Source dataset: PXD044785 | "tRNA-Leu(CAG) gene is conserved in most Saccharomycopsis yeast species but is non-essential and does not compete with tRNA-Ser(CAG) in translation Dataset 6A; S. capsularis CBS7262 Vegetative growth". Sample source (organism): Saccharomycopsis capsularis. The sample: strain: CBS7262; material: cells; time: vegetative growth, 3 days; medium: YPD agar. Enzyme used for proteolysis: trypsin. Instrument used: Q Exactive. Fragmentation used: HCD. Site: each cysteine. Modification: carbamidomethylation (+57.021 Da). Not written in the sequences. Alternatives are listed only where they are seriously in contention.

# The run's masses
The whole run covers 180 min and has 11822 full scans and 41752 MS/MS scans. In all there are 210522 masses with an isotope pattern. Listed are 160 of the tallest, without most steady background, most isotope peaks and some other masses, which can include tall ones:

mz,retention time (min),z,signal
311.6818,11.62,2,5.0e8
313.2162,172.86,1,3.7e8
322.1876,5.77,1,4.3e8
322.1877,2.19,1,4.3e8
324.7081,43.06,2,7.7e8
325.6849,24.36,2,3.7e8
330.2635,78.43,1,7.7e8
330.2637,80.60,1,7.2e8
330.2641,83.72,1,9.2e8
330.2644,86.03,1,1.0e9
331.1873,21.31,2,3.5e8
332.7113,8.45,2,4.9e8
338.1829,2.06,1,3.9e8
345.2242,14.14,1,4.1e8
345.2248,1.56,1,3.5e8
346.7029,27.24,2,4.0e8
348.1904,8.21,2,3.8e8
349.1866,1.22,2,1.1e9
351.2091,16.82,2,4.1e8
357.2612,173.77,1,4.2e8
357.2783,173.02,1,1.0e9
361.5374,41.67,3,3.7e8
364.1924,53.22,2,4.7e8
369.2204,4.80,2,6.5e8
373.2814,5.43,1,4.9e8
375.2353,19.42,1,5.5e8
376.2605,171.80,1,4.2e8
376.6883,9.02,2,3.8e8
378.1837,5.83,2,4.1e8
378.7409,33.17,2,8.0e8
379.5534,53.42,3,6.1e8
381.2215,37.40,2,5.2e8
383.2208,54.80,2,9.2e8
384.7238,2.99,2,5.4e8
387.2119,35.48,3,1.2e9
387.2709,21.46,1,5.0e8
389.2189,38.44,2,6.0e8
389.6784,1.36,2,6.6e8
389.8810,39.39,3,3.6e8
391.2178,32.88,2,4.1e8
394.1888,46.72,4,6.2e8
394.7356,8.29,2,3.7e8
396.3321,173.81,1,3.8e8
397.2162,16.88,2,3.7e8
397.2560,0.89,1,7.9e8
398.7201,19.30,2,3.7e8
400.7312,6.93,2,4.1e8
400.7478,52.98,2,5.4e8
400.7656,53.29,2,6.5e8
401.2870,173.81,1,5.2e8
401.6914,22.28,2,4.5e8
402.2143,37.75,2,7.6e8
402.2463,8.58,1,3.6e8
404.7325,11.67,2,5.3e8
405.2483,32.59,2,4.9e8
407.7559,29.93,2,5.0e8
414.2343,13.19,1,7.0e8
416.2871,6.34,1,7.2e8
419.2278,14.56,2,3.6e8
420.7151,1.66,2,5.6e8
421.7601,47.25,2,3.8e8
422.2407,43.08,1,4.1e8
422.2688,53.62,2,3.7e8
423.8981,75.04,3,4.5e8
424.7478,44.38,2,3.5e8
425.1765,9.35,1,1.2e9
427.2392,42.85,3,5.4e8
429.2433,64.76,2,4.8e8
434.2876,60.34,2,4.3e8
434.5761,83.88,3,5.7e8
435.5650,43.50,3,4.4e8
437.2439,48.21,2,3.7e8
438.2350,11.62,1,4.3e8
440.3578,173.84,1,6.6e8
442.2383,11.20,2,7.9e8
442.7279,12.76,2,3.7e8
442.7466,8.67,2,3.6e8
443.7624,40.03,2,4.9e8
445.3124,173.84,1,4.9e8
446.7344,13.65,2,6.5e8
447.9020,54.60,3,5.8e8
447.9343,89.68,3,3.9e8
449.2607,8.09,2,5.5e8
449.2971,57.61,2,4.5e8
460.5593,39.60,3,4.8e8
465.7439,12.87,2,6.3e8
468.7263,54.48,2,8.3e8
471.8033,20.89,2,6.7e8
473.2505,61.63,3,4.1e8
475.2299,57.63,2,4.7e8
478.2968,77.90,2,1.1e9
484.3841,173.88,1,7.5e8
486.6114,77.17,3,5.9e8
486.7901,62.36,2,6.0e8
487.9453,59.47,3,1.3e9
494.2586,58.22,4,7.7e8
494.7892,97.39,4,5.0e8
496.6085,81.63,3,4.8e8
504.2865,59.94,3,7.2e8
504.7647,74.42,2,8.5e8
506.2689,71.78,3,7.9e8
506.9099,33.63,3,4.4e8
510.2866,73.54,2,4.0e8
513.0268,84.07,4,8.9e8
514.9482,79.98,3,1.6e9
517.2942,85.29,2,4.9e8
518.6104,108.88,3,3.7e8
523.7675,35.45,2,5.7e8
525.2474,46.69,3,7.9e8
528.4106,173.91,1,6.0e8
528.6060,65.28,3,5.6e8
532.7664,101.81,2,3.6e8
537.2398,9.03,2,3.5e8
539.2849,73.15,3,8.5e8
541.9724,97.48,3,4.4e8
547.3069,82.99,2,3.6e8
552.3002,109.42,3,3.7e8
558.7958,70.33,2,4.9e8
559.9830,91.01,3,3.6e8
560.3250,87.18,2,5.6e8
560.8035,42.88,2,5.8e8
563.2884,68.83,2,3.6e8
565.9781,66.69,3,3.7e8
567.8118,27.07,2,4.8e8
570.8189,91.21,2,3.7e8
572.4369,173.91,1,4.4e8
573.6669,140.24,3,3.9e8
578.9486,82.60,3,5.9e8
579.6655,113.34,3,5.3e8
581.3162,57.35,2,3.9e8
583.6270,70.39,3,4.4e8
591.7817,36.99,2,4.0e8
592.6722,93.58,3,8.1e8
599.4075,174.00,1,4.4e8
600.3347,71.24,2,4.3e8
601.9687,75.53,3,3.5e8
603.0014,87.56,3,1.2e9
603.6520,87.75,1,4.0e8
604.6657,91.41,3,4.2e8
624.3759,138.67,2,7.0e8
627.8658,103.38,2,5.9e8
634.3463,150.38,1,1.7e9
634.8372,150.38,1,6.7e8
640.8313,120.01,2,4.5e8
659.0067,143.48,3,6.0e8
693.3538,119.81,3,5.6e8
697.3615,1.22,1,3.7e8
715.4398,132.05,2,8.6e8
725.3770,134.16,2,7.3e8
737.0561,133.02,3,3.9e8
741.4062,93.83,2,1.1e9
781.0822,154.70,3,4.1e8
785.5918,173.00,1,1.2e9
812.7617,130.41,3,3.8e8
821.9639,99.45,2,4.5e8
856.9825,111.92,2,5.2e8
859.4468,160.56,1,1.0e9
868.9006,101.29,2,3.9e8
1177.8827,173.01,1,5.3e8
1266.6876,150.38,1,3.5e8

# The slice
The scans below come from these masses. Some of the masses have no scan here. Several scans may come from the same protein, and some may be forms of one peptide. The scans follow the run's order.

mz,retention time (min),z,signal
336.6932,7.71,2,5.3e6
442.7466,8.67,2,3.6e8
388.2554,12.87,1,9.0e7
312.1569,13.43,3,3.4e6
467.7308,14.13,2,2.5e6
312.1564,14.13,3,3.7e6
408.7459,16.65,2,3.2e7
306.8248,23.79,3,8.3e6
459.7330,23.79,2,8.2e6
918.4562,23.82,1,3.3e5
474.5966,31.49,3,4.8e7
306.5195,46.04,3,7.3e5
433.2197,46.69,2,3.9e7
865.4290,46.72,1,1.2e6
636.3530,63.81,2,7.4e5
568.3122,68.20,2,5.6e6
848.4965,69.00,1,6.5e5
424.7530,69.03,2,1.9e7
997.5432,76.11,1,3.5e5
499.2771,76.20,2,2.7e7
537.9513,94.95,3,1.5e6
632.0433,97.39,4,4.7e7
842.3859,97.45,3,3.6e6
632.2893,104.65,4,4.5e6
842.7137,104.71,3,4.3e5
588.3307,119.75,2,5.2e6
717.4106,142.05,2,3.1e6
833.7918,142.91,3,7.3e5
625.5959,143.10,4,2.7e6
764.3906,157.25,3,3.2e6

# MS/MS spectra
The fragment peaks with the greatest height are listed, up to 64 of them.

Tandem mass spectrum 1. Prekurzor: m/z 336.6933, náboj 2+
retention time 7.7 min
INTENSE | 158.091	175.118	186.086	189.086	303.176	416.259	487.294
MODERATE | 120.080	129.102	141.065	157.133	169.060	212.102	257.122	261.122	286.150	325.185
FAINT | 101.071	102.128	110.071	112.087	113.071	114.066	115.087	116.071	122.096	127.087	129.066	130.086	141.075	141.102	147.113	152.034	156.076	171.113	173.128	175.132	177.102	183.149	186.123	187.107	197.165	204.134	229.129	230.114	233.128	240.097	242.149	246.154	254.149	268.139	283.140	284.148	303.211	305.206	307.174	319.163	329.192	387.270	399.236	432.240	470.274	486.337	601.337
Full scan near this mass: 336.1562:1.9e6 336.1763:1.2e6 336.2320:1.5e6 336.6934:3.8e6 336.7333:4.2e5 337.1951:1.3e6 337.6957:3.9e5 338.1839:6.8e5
Rank 1: ANAIGAR
Certainty: firm, 99%
Competing matches: n/a
Annotated peaks: 303.176: y3, 186.086: b2, 175.118: y1, 158.091: a2, 487.294: y5, 416.259: y4, 169.060: b2-NH3, 257.122: b3, 286.150: y3-NH3, 601.337: y6, 229.129: a3, 112.087: imm. R-NH3, 246.154: y2, 240.097: b3-NH3, 242.149: int. AIG, 101.071: int. GA-CO, 399.236: y4-NH3, 129.066: int. GA, 171.113: int. IG, 470.274: y5-NH3

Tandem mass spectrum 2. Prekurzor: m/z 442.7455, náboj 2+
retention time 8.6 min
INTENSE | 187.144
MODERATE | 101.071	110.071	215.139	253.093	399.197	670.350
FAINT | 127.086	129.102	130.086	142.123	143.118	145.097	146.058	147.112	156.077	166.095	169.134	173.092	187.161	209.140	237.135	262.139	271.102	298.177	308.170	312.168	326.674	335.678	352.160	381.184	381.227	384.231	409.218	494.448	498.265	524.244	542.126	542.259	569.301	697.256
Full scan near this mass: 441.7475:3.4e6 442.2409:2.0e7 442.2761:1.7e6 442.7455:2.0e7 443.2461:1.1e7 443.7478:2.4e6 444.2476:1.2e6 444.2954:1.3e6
Rank 1: TLTAVHDK
Certainty: firm, 99%
Competing matches: n/a
Annotated peaks: 187.144: a2, 670.350: y6, 399.197: y3, 253.093: int. HD, 110.071: imm. H, 215.139: b2, 262.139: y2, 569.301: y5, 498.265: y4, 409.218: int. TAVH, 173.092: int. TA, 147.112: y1, 237.135: int. VH, 352.160: int. VHD, 326.674: y6-H2O++, 145.097: int. TA-CO, 129.102: y1-H2O, 381.184: y3-H2O, 308.170: int. AVH, 298.177: b3-H2O, 130.086: y1-NH3, 335.678: y6++, 209.140: int. VH-CO

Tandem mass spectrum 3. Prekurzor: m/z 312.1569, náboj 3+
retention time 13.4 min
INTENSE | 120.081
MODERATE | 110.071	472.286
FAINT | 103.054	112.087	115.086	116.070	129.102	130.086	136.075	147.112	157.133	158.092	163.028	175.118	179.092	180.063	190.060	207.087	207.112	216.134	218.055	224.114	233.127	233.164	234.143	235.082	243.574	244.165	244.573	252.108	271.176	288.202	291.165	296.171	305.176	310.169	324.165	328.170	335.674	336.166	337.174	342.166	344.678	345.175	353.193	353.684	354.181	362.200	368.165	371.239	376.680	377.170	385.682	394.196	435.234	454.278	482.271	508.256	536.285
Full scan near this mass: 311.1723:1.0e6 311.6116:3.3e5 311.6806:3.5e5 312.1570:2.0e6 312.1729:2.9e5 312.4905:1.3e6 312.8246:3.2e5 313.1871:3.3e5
Rank 1: FNHTM(+15.99)IR
Certainty: firm, 99%
Competing matches: n/a
Annotated peaks: 120.081: imm. F, 110.071: imm. H, 472.286: y4-CH4SO, 175.118: y1, 252.108: int. NH, 536.285: y4, 288.202: y2, 371.239: y3-CH4SO, 305.176: y5-CH4SO++, 328.170: y5-H2O++, 337.174: y5++, 158.092: y1-NH3, 385.682: y6-NH3++, 112.087: imm. R-NH3, 435.234: y3, 224.114: int. NH-CO, 271.176: y2-NH3, 394.196: y6++

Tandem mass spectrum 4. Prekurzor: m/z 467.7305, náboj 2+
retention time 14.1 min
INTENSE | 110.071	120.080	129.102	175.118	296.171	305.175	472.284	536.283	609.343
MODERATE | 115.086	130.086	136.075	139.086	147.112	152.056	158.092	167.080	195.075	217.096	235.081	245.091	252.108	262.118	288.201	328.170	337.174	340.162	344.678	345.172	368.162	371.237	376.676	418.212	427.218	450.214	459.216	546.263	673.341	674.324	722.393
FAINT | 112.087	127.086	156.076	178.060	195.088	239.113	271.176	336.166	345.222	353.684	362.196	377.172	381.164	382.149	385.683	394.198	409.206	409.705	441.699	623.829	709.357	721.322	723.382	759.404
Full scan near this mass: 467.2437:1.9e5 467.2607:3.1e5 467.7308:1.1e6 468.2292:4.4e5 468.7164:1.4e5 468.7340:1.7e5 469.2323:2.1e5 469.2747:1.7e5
Same neutral mass as scan 3, at another charge. Recurring here: scan 3's y1, y2, y4, y5++ and y6++.
Rank 1: FNHTM(+15.99)IR
Certainty: firm, 98%
Competing matches: n/a
Annotated peaks: 110.071: imm. H, 120.080: imm. F, 472.284: y4-CH4SO, 175.118: y1, 609.343: y5-CH4SO, 305.175: y5-CH4SO++, 536.283: y4, 337.174: y5++, 418.212: y3-NH3, 328.170: y5-H2O++, 245.091: b2-NH3, 371.237: y3-CH4SO, 673.341: y5, 252.108: int. NH, 158.092: y1-NH3, 288.201: y2, 459.216: prec-NH3++, 262.118: b2, 723.382: y6-CH4SO, 239.113: int. HT, 271.176: y2-NH3, 362.196: y6-CH4SO++, 112.087: imm. R-NH3, 385.683: y6-NH3++, 382.149: b3-NH3, 394.198: y6++, 381.164: b3-H2O

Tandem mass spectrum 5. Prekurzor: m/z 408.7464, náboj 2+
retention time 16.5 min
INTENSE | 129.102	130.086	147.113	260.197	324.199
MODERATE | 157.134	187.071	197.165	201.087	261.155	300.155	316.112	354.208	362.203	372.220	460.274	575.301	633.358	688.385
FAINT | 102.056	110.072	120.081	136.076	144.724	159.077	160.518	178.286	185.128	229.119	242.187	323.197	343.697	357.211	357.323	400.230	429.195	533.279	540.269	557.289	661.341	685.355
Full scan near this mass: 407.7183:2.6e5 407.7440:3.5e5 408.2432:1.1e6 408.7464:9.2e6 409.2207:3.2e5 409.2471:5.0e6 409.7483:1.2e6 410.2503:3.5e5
Rank 1: KLDAEIK
Certainty: firm, 99%
Competing matches: n/a
Annotated peaks: 129.102: y1-H2O, 147.113: y1, 260.197: y2, 130.086: y1-NH3, 688.385: y6, 316.112: int. DAE, 575.301: y5, 300.155: int. LDA, 460.274: y4, 557.289: b5, 242.187: b2, 429.195: int. LDAE, 540.269: b5-NH3, 400.230: prec-NH3++, 357.211: b3, 102.056: imm. E

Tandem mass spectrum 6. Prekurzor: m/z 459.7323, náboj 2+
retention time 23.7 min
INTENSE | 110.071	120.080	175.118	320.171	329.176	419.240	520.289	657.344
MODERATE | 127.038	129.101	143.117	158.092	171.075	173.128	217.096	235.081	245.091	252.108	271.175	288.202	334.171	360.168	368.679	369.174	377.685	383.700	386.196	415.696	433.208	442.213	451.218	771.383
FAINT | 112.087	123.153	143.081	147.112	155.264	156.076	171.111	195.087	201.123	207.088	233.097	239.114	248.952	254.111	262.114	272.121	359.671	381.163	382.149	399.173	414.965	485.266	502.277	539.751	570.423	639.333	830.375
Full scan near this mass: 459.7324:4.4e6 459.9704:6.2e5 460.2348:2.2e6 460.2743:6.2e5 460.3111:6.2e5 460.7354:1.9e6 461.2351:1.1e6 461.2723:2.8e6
Relative to scan 4, this peptide measures about 16.00 Da lighter. Shared peaks include scan 4's b2, y1 and y2. Moved by the same mass, divided by the ion's charge: scan 4's y4 to 520.289, y5 to 657.344, y5++ to 329.176, y6++ to 386.196.
Rank 1: FNHTMIR
Certainty: firm, 99%
Competing matches: n/a
Annotated peaks: 110.071: imm. H, 120.080: imm. F, 520.289: y4, 175.118: y1, 320.171: y5-H2O++, 657.344: y5, 419.240: y3, 329.176: y5++, 158.092: y1-NH3, 451.218: prec-NH3++, 377.685: y6-NH3++, 271.175: y2-NH3, 386.196: y6++, 245.091: b2-NH3, 252.108: int. NH, 771.383: y6, 288.202: y2, 112.087: imm. R-NH3, 639.333: y5-H2O, 382.149: b3-NH3, 262.114: b2, 381.163: b3-H2O, 502.277: y4-H2O, 239.114: int. HT, 399.173: b3

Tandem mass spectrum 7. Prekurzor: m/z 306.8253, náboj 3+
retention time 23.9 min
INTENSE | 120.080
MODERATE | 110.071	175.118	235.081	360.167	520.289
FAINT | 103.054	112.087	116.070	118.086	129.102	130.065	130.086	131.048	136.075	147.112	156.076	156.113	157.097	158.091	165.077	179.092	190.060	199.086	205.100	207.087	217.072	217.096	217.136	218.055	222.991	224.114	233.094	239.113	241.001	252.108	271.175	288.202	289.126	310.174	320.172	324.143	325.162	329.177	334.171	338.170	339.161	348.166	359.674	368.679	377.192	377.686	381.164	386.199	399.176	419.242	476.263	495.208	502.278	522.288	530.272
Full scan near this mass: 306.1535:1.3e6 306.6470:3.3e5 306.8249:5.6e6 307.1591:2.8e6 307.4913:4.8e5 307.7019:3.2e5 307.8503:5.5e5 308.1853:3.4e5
The same neutral mass as scan 6, at another charge and at about the same time. Shared peaks include scan 6's b3, y1, y2, y3, y4, y5++ and y6++.
Rank 1: FNHTMIR
Certainty: firm, 99%
Competing matches: n/a
Annotated peaks: 120.080: imm. F, 110.071: imm. H, 175.118: y1, 520.289: y4, 252.108: int. NH, 320.172: y5-H2O++, 288.202: y2, 419.242: y3, 377.686: y6-NH3++, 271.175: y2-NH3, 158.091: y1-NH3, 329.177: y5++, 112.087: imm. R-NH3, 224.114: int. NH-CO, 386.199: y6++, 233.094: int. TM, 377.192: y6-H2O++, 205.100: int. TM-CO, 502.278: y4-H2O, 239.113: int. HT, 399.176: b3, 381.164: b3-H2O

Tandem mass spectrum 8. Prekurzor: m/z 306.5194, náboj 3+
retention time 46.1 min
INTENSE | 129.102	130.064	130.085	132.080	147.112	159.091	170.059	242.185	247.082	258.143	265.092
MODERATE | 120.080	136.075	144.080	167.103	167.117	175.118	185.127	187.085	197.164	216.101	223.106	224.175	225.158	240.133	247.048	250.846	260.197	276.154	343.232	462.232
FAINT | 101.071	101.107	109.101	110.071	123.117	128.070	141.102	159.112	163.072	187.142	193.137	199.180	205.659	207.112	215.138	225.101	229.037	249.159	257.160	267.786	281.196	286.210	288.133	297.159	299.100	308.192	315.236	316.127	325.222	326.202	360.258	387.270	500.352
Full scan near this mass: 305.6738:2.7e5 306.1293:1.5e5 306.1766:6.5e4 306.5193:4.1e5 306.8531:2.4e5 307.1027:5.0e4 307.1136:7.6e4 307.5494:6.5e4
Rank 1: KLTLWEK
Certainty: good, 85%
Competing matches: n/a
Annotated peaks: 129.102: y1-H2O, 159.091: imm. W, 147.112: y1, 130.085: y1-NH3, 258.143: y2-H2O, 242.185: b2, 343.232: b3, 223.106: y3-NH3++, 462.232: y3, 276.154: y2, 225.158: b2-NH3, 224.175: b2-H2O, 325.222: b3-H2O, 101.107: a1, 326.202: b3-NH3, 315.236: a3

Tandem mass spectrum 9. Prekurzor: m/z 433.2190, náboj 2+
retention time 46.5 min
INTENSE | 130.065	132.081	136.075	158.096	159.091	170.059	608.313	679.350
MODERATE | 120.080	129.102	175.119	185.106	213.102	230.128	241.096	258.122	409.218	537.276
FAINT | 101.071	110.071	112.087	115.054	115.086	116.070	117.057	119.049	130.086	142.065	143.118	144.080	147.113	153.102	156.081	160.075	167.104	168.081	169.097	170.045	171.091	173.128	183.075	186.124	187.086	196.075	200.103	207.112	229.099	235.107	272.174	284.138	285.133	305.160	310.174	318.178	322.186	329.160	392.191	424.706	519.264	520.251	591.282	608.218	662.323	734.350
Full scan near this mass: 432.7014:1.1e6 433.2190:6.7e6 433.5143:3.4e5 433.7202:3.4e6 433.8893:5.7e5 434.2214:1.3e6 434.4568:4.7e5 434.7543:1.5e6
Rank 1: WAAQSFR
Certainty: firm, 99%
Competing matches: n/a
Annotated peaks: 159.091: imm. W, 679.350: y6, 608.313: y5, 175.119: y1, 230.128: a2, 537.276: y4, 120.080: imm. F, 409.218: y3, 258.122: b2, 101.071: imm. Q, 520.251: y4-NH3, 392.191: y3-NH3, 207.112: int. SF-CO, 305.160: y2-NH3, 322.186: y2, 424.706: prec-NH3++, 200.103: int. AQ, 235.107: int. SF, 329.160: b3, 591.282: y5-NH3, 112.087: imm. R-NH3, 519.264: y4-H2O, 662.323: y6-NH3

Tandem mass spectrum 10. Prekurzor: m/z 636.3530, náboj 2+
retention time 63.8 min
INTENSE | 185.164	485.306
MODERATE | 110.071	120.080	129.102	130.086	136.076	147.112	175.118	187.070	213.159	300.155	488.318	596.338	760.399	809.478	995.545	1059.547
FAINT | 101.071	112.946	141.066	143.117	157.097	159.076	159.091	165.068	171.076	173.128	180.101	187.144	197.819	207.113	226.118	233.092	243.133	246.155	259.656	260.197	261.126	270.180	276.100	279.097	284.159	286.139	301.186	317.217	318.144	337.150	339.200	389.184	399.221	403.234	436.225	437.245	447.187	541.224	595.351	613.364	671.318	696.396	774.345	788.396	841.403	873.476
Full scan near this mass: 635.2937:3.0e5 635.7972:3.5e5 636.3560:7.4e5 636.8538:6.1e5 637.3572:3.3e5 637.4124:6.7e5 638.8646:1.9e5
Rank 1: IVGELM(+15.99)QPAGLK
Certainty: firm, 99%
Competing matches: n/a
Annotated peaks: 185.164: a2, 485.306: y5, 213.159: b2, 1059.547: y10, 995.545: y10-CH4SO, 129.102: y1-H2O, 760.399: y7, 596.338: y6-NH3, 147.112: y1, 187.070: int. GE, 300.155: int. GEL, 130.086: y1-NH3, 696.396: y7-CH4SO, 613.364: y6, 317.217: y3, 270.180: b3, 873.476: y8, 226.118: int. QP, 286.139: int. VGE, 159.076: int. GE-CO, 399.221: b4, 339.200: int. PAGL, 157.097: int. VG, 276.100: int. M(+15.99)Q, 261.126: int. LM(+15.99), 447.187: int. GELM(+15.99), 260.197: y2, 243.133: int. EL, 437.245: y8++, 389.184: int. LM(+15.99)Q, 101.071: imm. Q

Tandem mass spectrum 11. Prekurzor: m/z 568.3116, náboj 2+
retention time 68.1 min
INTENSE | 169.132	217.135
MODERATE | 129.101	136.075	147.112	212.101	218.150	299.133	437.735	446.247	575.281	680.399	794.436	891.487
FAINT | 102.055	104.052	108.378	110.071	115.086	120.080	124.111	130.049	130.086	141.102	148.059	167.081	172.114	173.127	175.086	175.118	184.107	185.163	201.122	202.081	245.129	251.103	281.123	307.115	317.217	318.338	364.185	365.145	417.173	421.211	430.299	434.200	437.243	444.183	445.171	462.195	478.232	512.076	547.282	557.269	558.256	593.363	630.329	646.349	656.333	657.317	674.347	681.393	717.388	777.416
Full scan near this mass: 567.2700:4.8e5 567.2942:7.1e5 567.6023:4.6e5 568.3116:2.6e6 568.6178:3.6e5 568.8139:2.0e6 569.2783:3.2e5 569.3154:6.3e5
Rank 1: IMPNSYLVAK
Certainty: firm, 99%
Competing matches: n/a
Annotated peaks: 217.135: a2, 446.247: y8++, 891.487: y8, 129.101: y1-H2O, 794.436: y7, 212.101: int. PN, 218.150: y2, 575.281: int. PNSYL, 147.112: y1, 437.735: y8-NH3++, 680.399: y6, 136.075: imm. Y, 299.133: int. PNS, 245.129: b2, 104.052: imm. M, 130.086: y1-NH3, 462.195: int. PNSY, 317.217: y3, 430.299: y4, 281.123: int. PNS-H2O, 184.107: int. PN-CO, 674.347: int. PNSYLV, 364.185: int. SYL, 593.363: y5, 365.145: int. NSY, 437.243: y8-H2O++, 251.103: int. SY, 201.122: y2-NH3, 777.416: y7-NH3, 202.081: int. NS

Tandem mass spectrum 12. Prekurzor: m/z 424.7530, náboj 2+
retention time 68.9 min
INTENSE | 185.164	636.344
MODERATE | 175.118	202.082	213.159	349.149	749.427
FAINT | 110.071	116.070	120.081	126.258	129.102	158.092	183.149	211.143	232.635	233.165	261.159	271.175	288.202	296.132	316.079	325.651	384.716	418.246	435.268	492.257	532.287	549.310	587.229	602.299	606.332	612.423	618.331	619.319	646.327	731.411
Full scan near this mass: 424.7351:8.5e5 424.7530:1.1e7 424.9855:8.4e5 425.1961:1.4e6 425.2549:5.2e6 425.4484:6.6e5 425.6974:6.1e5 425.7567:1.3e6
Rank 1: VLSNFLR
Certainty: firm, 99%
Competing matches: n/a
Annotated peaks: 636.344: y5, 185.164: a2, 175.118: y1, 749.427: y6, 202.082: int. SN, 213.159: b2, 349.149: int. SNF, 549.310: y4, 120.081: imm. F, 271.175: y2-NH3, 158.092: y1-NH3, 619.319: y5-NH3, 435.268: y3, 418.246: y3-NH3, 288.202: y2, 731.411: y6-H2O, 261.159: int. FL, 618.331: y5-H2O, 532.287: y4-NH3, 233.165: int. FL-CO

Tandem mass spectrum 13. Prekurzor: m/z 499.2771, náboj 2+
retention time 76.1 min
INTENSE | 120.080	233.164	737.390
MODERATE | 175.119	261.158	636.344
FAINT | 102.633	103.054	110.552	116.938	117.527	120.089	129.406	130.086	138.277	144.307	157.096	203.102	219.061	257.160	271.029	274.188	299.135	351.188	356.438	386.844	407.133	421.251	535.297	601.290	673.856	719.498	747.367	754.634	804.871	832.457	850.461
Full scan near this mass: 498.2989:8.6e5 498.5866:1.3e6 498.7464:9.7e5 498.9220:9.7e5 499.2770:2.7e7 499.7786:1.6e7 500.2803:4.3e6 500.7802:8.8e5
Rank 1: FLTTNFVR
Certainty: firm, 99%
Competing matches: n/a
Annotated peaks: 120.080: imm. F, 233.164: a2, 737.390: y6, 175.119: y1, 636.344: y5, 261.158: b2, 535.297: y4, 832.457: y7-H2O, 421.251: y3, 850.461: y7, 257.160: y2-NH3, 274.188: y2, 203.102: int. TT

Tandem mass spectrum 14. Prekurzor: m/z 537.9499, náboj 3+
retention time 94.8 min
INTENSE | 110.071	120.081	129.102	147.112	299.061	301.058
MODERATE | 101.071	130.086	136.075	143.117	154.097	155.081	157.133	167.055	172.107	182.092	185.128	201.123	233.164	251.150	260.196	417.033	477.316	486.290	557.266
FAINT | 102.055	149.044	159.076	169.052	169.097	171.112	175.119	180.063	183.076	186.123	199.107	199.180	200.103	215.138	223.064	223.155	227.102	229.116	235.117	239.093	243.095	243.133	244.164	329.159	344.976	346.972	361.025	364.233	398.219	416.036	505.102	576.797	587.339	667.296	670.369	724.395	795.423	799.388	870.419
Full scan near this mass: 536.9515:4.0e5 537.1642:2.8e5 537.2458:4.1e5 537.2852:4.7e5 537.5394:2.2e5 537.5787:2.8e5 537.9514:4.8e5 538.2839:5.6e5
Rank 1: QAFIDLEAHTPELK
Certainty: firm, 99%
Competing matches: n/a
Annotated peaks: 120.081: imm. F, 129.102: y1-H2O, 110.071: imm. H, 147.112: y1, 130.086: y1-NH3, 260.196: y2, 201.123: int. ID-CO, 486.290: y4, 182.092: b2-H2O, 557.266: b5-H2O, 172.107: a2, 101.071: a1, 229.116: int. ID, 587.339: y5, 102.055: imm. E, 576.797: y10++, 171.112: int. TP-CO, 227.102: int. PE, 183.076: b2-NH3, 200.103: b2, 724.395: y6, 329.159: b3-H2O, 199.107: int. TP, 243.133: int. LE, 398.219: y7++, 795.423: y7, 799.388: b7-H2O, 215.138: int. LE-CO

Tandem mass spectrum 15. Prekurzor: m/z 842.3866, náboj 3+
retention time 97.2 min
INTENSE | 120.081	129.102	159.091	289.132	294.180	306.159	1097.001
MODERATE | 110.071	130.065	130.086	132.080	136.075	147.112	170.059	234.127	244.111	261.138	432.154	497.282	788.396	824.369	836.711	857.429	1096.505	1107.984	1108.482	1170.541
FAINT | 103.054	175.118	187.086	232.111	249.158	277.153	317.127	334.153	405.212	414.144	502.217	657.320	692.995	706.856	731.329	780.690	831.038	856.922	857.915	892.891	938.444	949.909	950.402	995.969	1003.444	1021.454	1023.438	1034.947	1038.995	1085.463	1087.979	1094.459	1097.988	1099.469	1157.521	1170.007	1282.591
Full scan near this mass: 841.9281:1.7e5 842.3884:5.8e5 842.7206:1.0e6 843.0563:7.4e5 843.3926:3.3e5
Rank 1: WFDSNYHYVRPTFSNSTEFK
Certainty: firm, 99%
Competing matches: n/a
Annotated peaks: 159.091: imm. W, 120.081: imm. F, 129.102: y1-H2O, 294.180: y2, 306.159: y5++, 1097.001: y18++ 13C, 147.112: y1, 130.086: y1-NH3, 836.711: prec-NH3+++, 1108.482: b18-NH3++ 13C, 1096.505: y18++, 136.075: imm. Y, 857.429: y14++ 13C, 110.071: imm. H, 788.396: y13++, 1107.984: b18-NH3++, 856.922: y14++, 1038.995: y17++, 1087.979: y18-NH3++, 334.153: b2, 405.212: y3-H2O, 938.444: y15++, 706.856: y12++, 657.320: y11++, 277.153: y2-NH3, 692.995: y17+++

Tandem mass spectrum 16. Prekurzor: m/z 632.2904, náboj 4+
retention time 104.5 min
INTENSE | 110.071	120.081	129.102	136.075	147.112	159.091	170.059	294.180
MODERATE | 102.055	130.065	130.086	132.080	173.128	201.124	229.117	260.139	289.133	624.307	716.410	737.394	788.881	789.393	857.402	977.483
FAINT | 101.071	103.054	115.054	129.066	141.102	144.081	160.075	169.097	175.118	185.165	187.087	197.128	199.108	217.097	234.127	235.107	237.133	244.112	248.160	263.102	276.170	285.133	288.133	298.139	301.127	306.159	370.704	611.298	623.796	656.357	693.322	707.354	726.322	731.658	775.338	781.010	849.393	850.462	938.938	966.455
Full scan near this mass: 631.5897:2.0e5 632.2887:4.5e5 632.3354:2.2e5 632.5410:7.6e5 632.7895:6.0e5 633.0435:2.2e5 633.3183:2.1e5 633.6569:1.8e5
Compared with scan 15, the neutral mass is about 0.99 Da heavier. Recurring here: scan 15's y1, y2 and y5++. Moved by the same mass, divided by the ion's charge: scan 15's y12++ to 707.354, y13++ to 788.881, y15++ to 938.938, y17+++ to 693.322.
Rank 1: WFDSNYHYVRPTFSN(+0.98)STEFK
Certainty: good, 95%
Competing matches: n/a
Annotated peaks: 120.081: imm. F, 159.091: imm. W, 129.102: y1-H2O, 110.071: imm. H, 136.075: imm. Y, 147.112: y1, 294.180: y2, 130.086: y1-NH3, 102.055: imm. E, 788.881: y13++, 857.402: b13++, 611.298: y5, 235.107: int. FS, 306.159: y5++, 276.170: y2-H2O, 726.322: y6, 263.102: int. FD, 199.108: int. PT, 731.658: y18+++, 301.127: int. YH, 775.338: b12-NH3++, 693.322: y17+++, 217.097: int. FS-H2O, 938.938: y15++, 707.354: y12++

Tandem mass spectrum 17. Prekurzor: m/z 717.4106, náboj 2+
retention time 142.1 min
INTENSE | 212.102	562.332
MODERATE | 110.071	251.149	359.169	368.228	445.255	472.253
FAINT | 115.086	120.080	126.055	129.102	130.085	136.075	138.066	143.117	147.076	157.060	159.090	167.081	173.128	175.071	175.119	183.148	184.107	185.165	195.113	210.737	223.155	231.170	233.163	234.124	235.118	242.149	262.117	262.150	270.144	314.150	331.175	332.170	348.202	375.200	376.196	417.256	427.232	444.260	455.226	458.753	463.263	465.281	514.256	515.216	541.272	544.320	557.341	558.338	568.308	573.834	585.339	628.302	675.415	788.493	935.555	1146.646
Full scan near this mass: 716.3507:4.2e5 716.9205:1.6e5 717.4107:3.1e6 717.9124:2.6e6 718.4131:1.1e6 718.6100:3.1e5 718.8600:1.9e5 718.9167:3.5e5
Rank 1: SSIPNFLLPPHLV
Certainty: firm, 99%
Competing matches: n/a
Annotated peaks: 562.332: y5, 212.102: int. PN, 359.169: int. PNF, 368.228: y3, 110.071: imm. H, 445.255: int. LPPH, 251.149: int. HL, 472.253: int. IPNF, 235.118: int. PH, 465.281: y4, 675.415: y6, 120.080: imm. F, 270.144: b3-H2O, 585.339: int. PNFLL, 223.155: int. HL-CO, 184.107: int. PN-CO, 332.170: int. PPH, 175.071: b2, 1146.646: y10, 375.200: int. NFL, 935.555: y8, 348.202: int. PHL, 231.170: y2, 573.834: y10++, 788.493: y7, 234.124: int. NF-CO, 147.076: a2, 262.117: int. NF, 157.060: b2-H2O, 195.113: int. PP, 628.302: b6-H2O

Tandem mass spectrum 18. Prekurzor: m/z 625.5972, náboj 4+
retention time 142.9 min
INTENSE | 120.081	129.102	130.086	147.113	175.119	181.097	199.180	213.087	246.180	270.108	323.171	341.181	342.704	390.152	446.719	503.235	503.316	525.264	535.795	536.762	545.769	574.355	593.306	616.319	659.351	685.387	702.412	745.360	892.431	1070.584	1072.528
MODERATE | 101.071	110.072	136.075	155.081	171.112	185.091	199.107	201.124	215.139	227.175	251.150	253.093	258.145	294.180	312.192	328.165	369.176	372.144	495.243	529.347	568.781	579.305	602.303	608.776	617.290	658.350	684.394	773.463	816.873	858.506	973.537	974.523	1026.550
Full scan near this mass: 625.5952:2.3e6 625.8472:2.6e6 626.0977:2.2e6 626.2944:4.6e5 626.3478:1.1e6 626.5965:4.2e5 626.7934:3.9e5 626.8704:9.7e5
Rank 1: DHHLIEFPTILLPDGVQAGSIVK
Certainty: firm, 99%
Competing matches: n/a
Annotated peaks: 536.762: b9-H2O++, 270.108: int. PDG, 120.081: imm. F, 892.431: b7, 213.087: int. PD, 574.355: y6, 702.412: y7, 129.102: y1-H2O, 745.360: b6, 147.113: y1, 593.306: b10-H2O++, 685.387: y7-NH3, 535.795: y11++, 1070.584: y11, 446.719: b7++, 503.316: y5, 181.097: int. PT-H2O, 246.180: y2, 199.180: int. LI-CO, 503.235: b4, 130.086: y1-NH3, 616.319: b5, 1072.528: b9-H2O, 545.769: b9++, 390.152: b3, 342.704: y7-H2O++, 253.093: b2, 110.072: imm. H, 101.071: imm. Q, 215.139: y4-NH3++, 171.112: int. PT-CO, 227.175: int. LI, 858.506: y9, 294.180: int. PTI-H2O, 372.144: b3-H2O, 973.537: y10, 185.091: int. PD-CO, 199.107: int. PT, 369.176: int. PDGV, 312.192: int. PTI, 602.303: b10++, 495.243: b8++, 258.145: int. GSI, 201.124: int. SI, 251.150: int. HL

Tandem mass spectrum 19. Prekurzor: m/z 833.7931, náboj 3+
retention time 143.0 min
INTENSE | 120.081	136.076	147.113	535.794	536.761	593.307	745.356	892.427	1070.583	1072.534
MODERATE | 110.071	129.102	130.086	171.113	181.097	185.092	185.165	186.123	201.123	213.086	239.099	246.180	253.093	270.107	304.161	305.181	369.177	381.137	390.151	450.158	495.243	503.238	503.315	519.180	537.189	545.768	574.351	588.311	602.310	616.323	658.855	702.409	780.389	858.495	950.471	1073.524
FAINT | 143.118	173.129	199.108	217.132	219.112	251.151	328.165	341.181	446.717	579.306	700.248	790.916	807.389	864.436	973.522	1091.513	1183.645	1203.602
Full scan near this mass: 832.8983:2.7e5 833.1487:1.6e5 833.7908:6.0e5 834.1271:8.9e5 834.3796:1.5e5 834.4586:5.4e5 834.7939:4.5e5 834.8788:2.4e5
Same neutral mass as scan 18, in a different charge state and at about the same time. Recurring here: that scan's y2, y5, y6, y7, y9, y10, y11 and y11++.
Rank 1: DHHLIEFPTILLPDGVQAGSIVK
Certainty: firm, 99%
Competing matches: n/a
Annotated peaks: 1070.583: y11, 536.761: b9-H2O++, 120.081: imm. F, 892.427: b7, 535.794: y11++, 593.307: b10-H2O++, 745.356: b6, 1072.534: b9-H2O, 147.113: y1, 129.102: y1-H2O, 545.768: b9++, 181.097: int. PT-H2O, 858.495: y9, 270.107: int. PDG, 602.310: b10++, 616.323: b5, 658.855: b11++, 130.086: y1-NH3, 390.151: b3, 574.351: y6, 503.238: b4, 110.071: imm. H, 702.409: y7, 253.093: b2, 495.243: b8++, 185.092: int. PD-CO, 246.180: y2, 171.113: int. PT-CO, 201.123: int. SI, 369.177: int. PDGV, 503.315: y5, 213.086: int. PD, 973.522: y10, 1203.602: b10, 446.717: b7++, 173.129: int. SI-CO, 251.151: int. HL, 1183.645: y12, 864.436: a7, 199.108: int. PT

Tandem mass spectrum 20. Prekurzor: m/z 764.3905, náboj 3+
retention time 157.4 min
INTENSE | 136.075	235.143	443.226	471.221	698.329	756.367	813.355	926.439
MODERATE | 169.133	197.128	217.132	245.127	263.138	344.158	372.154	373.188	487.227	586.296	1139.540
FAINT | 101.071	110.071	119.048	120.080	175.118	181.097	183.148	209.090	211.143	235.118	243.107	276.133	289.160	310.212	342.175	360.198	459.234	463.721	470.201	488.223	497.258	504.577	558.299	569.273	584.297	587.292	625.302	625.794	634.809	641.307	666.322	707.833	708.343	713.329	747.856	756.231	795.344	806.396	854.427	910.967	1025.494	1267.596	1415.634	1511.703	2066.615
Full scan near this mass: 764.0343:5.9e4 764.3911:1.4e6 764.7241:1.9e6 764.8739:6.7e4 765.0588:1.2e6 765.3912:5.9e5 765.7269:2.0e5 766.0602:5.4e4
Rank 1: no reliable match

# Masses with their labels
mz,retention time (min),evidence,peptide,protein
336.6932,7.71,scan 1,ANAIGAR,Proteasome core particle subunit alpha 6 (A0AAV5QPP7)
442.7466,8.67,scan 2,TLTAVHDK,40S ribosomal protein S7 (A0AAV5QLI3)
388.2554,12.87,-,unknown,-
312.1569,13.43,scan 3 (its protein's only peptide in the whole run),FNHTM(+15.99)IR,Lactoylglutathione lyase (A0AAV5QIX8) (rests on one peptide)
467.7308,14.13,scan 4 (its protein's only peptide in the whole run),FNHTM(+15.99)IR,Lactoylglutathione lyase (A0AAV5QIX8) (rests on one peptide)
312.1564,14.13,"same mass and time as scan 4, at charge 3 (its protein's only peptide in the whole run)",FNHTM(+15.99)IR,Lactoylglutathione lyase (A0AAV5QIX8) (rests on one peptide)
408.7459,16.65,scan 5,KLDAEIK,5-methyltetrahydropteroyltriglutamate--homocysteine S-methyltransferase (A0AAV5QT74)
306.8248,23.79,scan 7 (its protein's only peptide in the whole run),FNHTMIR,Lactoylglutathione lyase (A0AAV5QIX8) (rests on one peptide)
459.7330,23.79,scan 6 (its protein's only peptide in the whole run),FNHTMIR,Lactoylglutathione lyase (A0AAV5QIX8) (rests on one peptide)
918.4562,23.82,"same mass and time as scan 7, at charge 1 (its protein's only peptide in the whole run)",FNHTMIR,Lactoylglutathione lyase (A0AAV5QIX8) (rests on one peptide)
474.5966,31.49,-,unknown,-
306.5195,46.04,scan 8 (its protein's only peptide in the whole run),KLTLWEK,Ribosome-binding protein (A0AAV5QF23) (rests on one peptide)
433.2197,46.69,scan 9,WAAQSFR,5-methyltetrahydropteroyltriglutamate--homocysteine S-methyltransferase (A0AAV5QT74)
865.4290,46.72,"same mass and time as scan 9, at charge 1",WAAQSFR,5-methyltetrahydropteroyltriglutamate--homocysteine S-methyltransferase (A0AAV5QT74)
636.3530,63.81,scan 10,IVGELM(+15.99)QPAGLK,Squalene monooxygenase (A0AAV5QMT2)
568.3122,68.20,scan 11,IMPNSYLVAK,Squalene monooxygenase (A0AAV5QMT2)
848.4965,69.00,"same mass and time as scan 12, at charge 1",VLSNFLR,Proteasome core particle subunit alpha 6 (A0AAV5QPP7)
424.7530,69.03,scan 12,VLSNFLR,Proteasome core particle subunit alpha 6 (A0AAV5QPP7)
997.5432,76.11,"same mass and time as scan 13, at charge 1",FLTTNFVR,Multifunctional methyltransferase subunit trm112 (A0AAV5QK54)
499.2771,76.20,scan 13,FLTTNFVR,Multifunctional methyltransferase subunit trm112 (A0AAV5QK54)
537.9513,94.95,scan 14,QAFIDLEAHTPELK,40S ribosomal protein S7 (A0AAV5QLI3)
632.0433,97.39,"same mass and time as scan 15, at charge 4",WFDSNYHYVRPTFSNSTEFK,5-methyltetrahydropteroyltriglutamate--homocysteine S-methyltransferase (A0AAV5QT74)
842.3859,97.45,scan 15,WFDSNYHYVRPTFSNSTEFK,5-methyltetrahydropteroyltriglutamate--homocysteine S-methyltransferase (A0AAV5QT74)
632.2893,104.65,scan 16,WFDSNYHYVRPTFSN(+0.98)STEFK,5-methyltetrahydropteroyltriglutamate--homocysteine S-methyltransferase (A0AAV5QT74)
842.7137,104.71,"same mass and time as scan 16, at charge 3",WFDSNYHYVRPTFSN(+0.98)STEFK,5-methyltetrahydropteroyltriglutamate--homocysteine S-methyltransferase (A0AAV5QT74)
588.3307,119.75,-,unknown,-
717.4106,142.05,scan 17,SSIPNFLLPPHLV,Multifunctional methyltransferase subunit trm112 (A0AAV5QK54)
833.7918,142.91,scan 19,DHHLIEFPTILLPDGVQAGSIVK,Chitin biosynthesis protein CHS5 (A0AAV5QVV6)
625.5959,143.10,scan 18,DHHLIEFPTILLPDGVQAGSIVK,Chitin biosynthesis protein CHS5 (A0AAV5QVV6)
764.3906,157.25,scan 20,unknown,-

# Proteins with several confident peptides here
- Scans 1 and 12: 2 peptides of Proteasome core particle subunit alpha 6 (DASC09_039890, A0AAV5QPP7, Saccharomycopsis crataegensis). These scans cover residues 83-89 and 158-164 of its 261 residues.
- Scans 2 and 14: 2 peptides of 40S ribosomal protein S7 (DASC09_026340, A0AAV5QLI3, Saccharomycopsis crataegensis). These scans cover residues 21-34 and 116-123 of its 188 residues.
- Scans 5, 9, 15 and 16: 3 peptides of 5-methyltetrahydropteroyltriglutamate--homocysteine S-methyltransferase (DASC09_046730, A0AAV5QT74, Saccharomycopsis crataegensis). These scans cover residues 117-136, 345-351 and 632-638 of its 765 residues.
- Scans 10 and 11: 2 peptides of Squalene monooxygenase (DASC09_031670, A0AAV5QMT2, Saccharomycopsis crataegensis). These scans cover residues 49-60 and 309-318 of its 490 residues.
- Scans 13 and 17: 2 peptides of Multifunctional methyltransferase subunit trm112 (DASC09_022000, A0AAV5QK54, Saccharomycopsis crataegensis). These scans cover residues 3-10 and 117-129 of its 129 residues.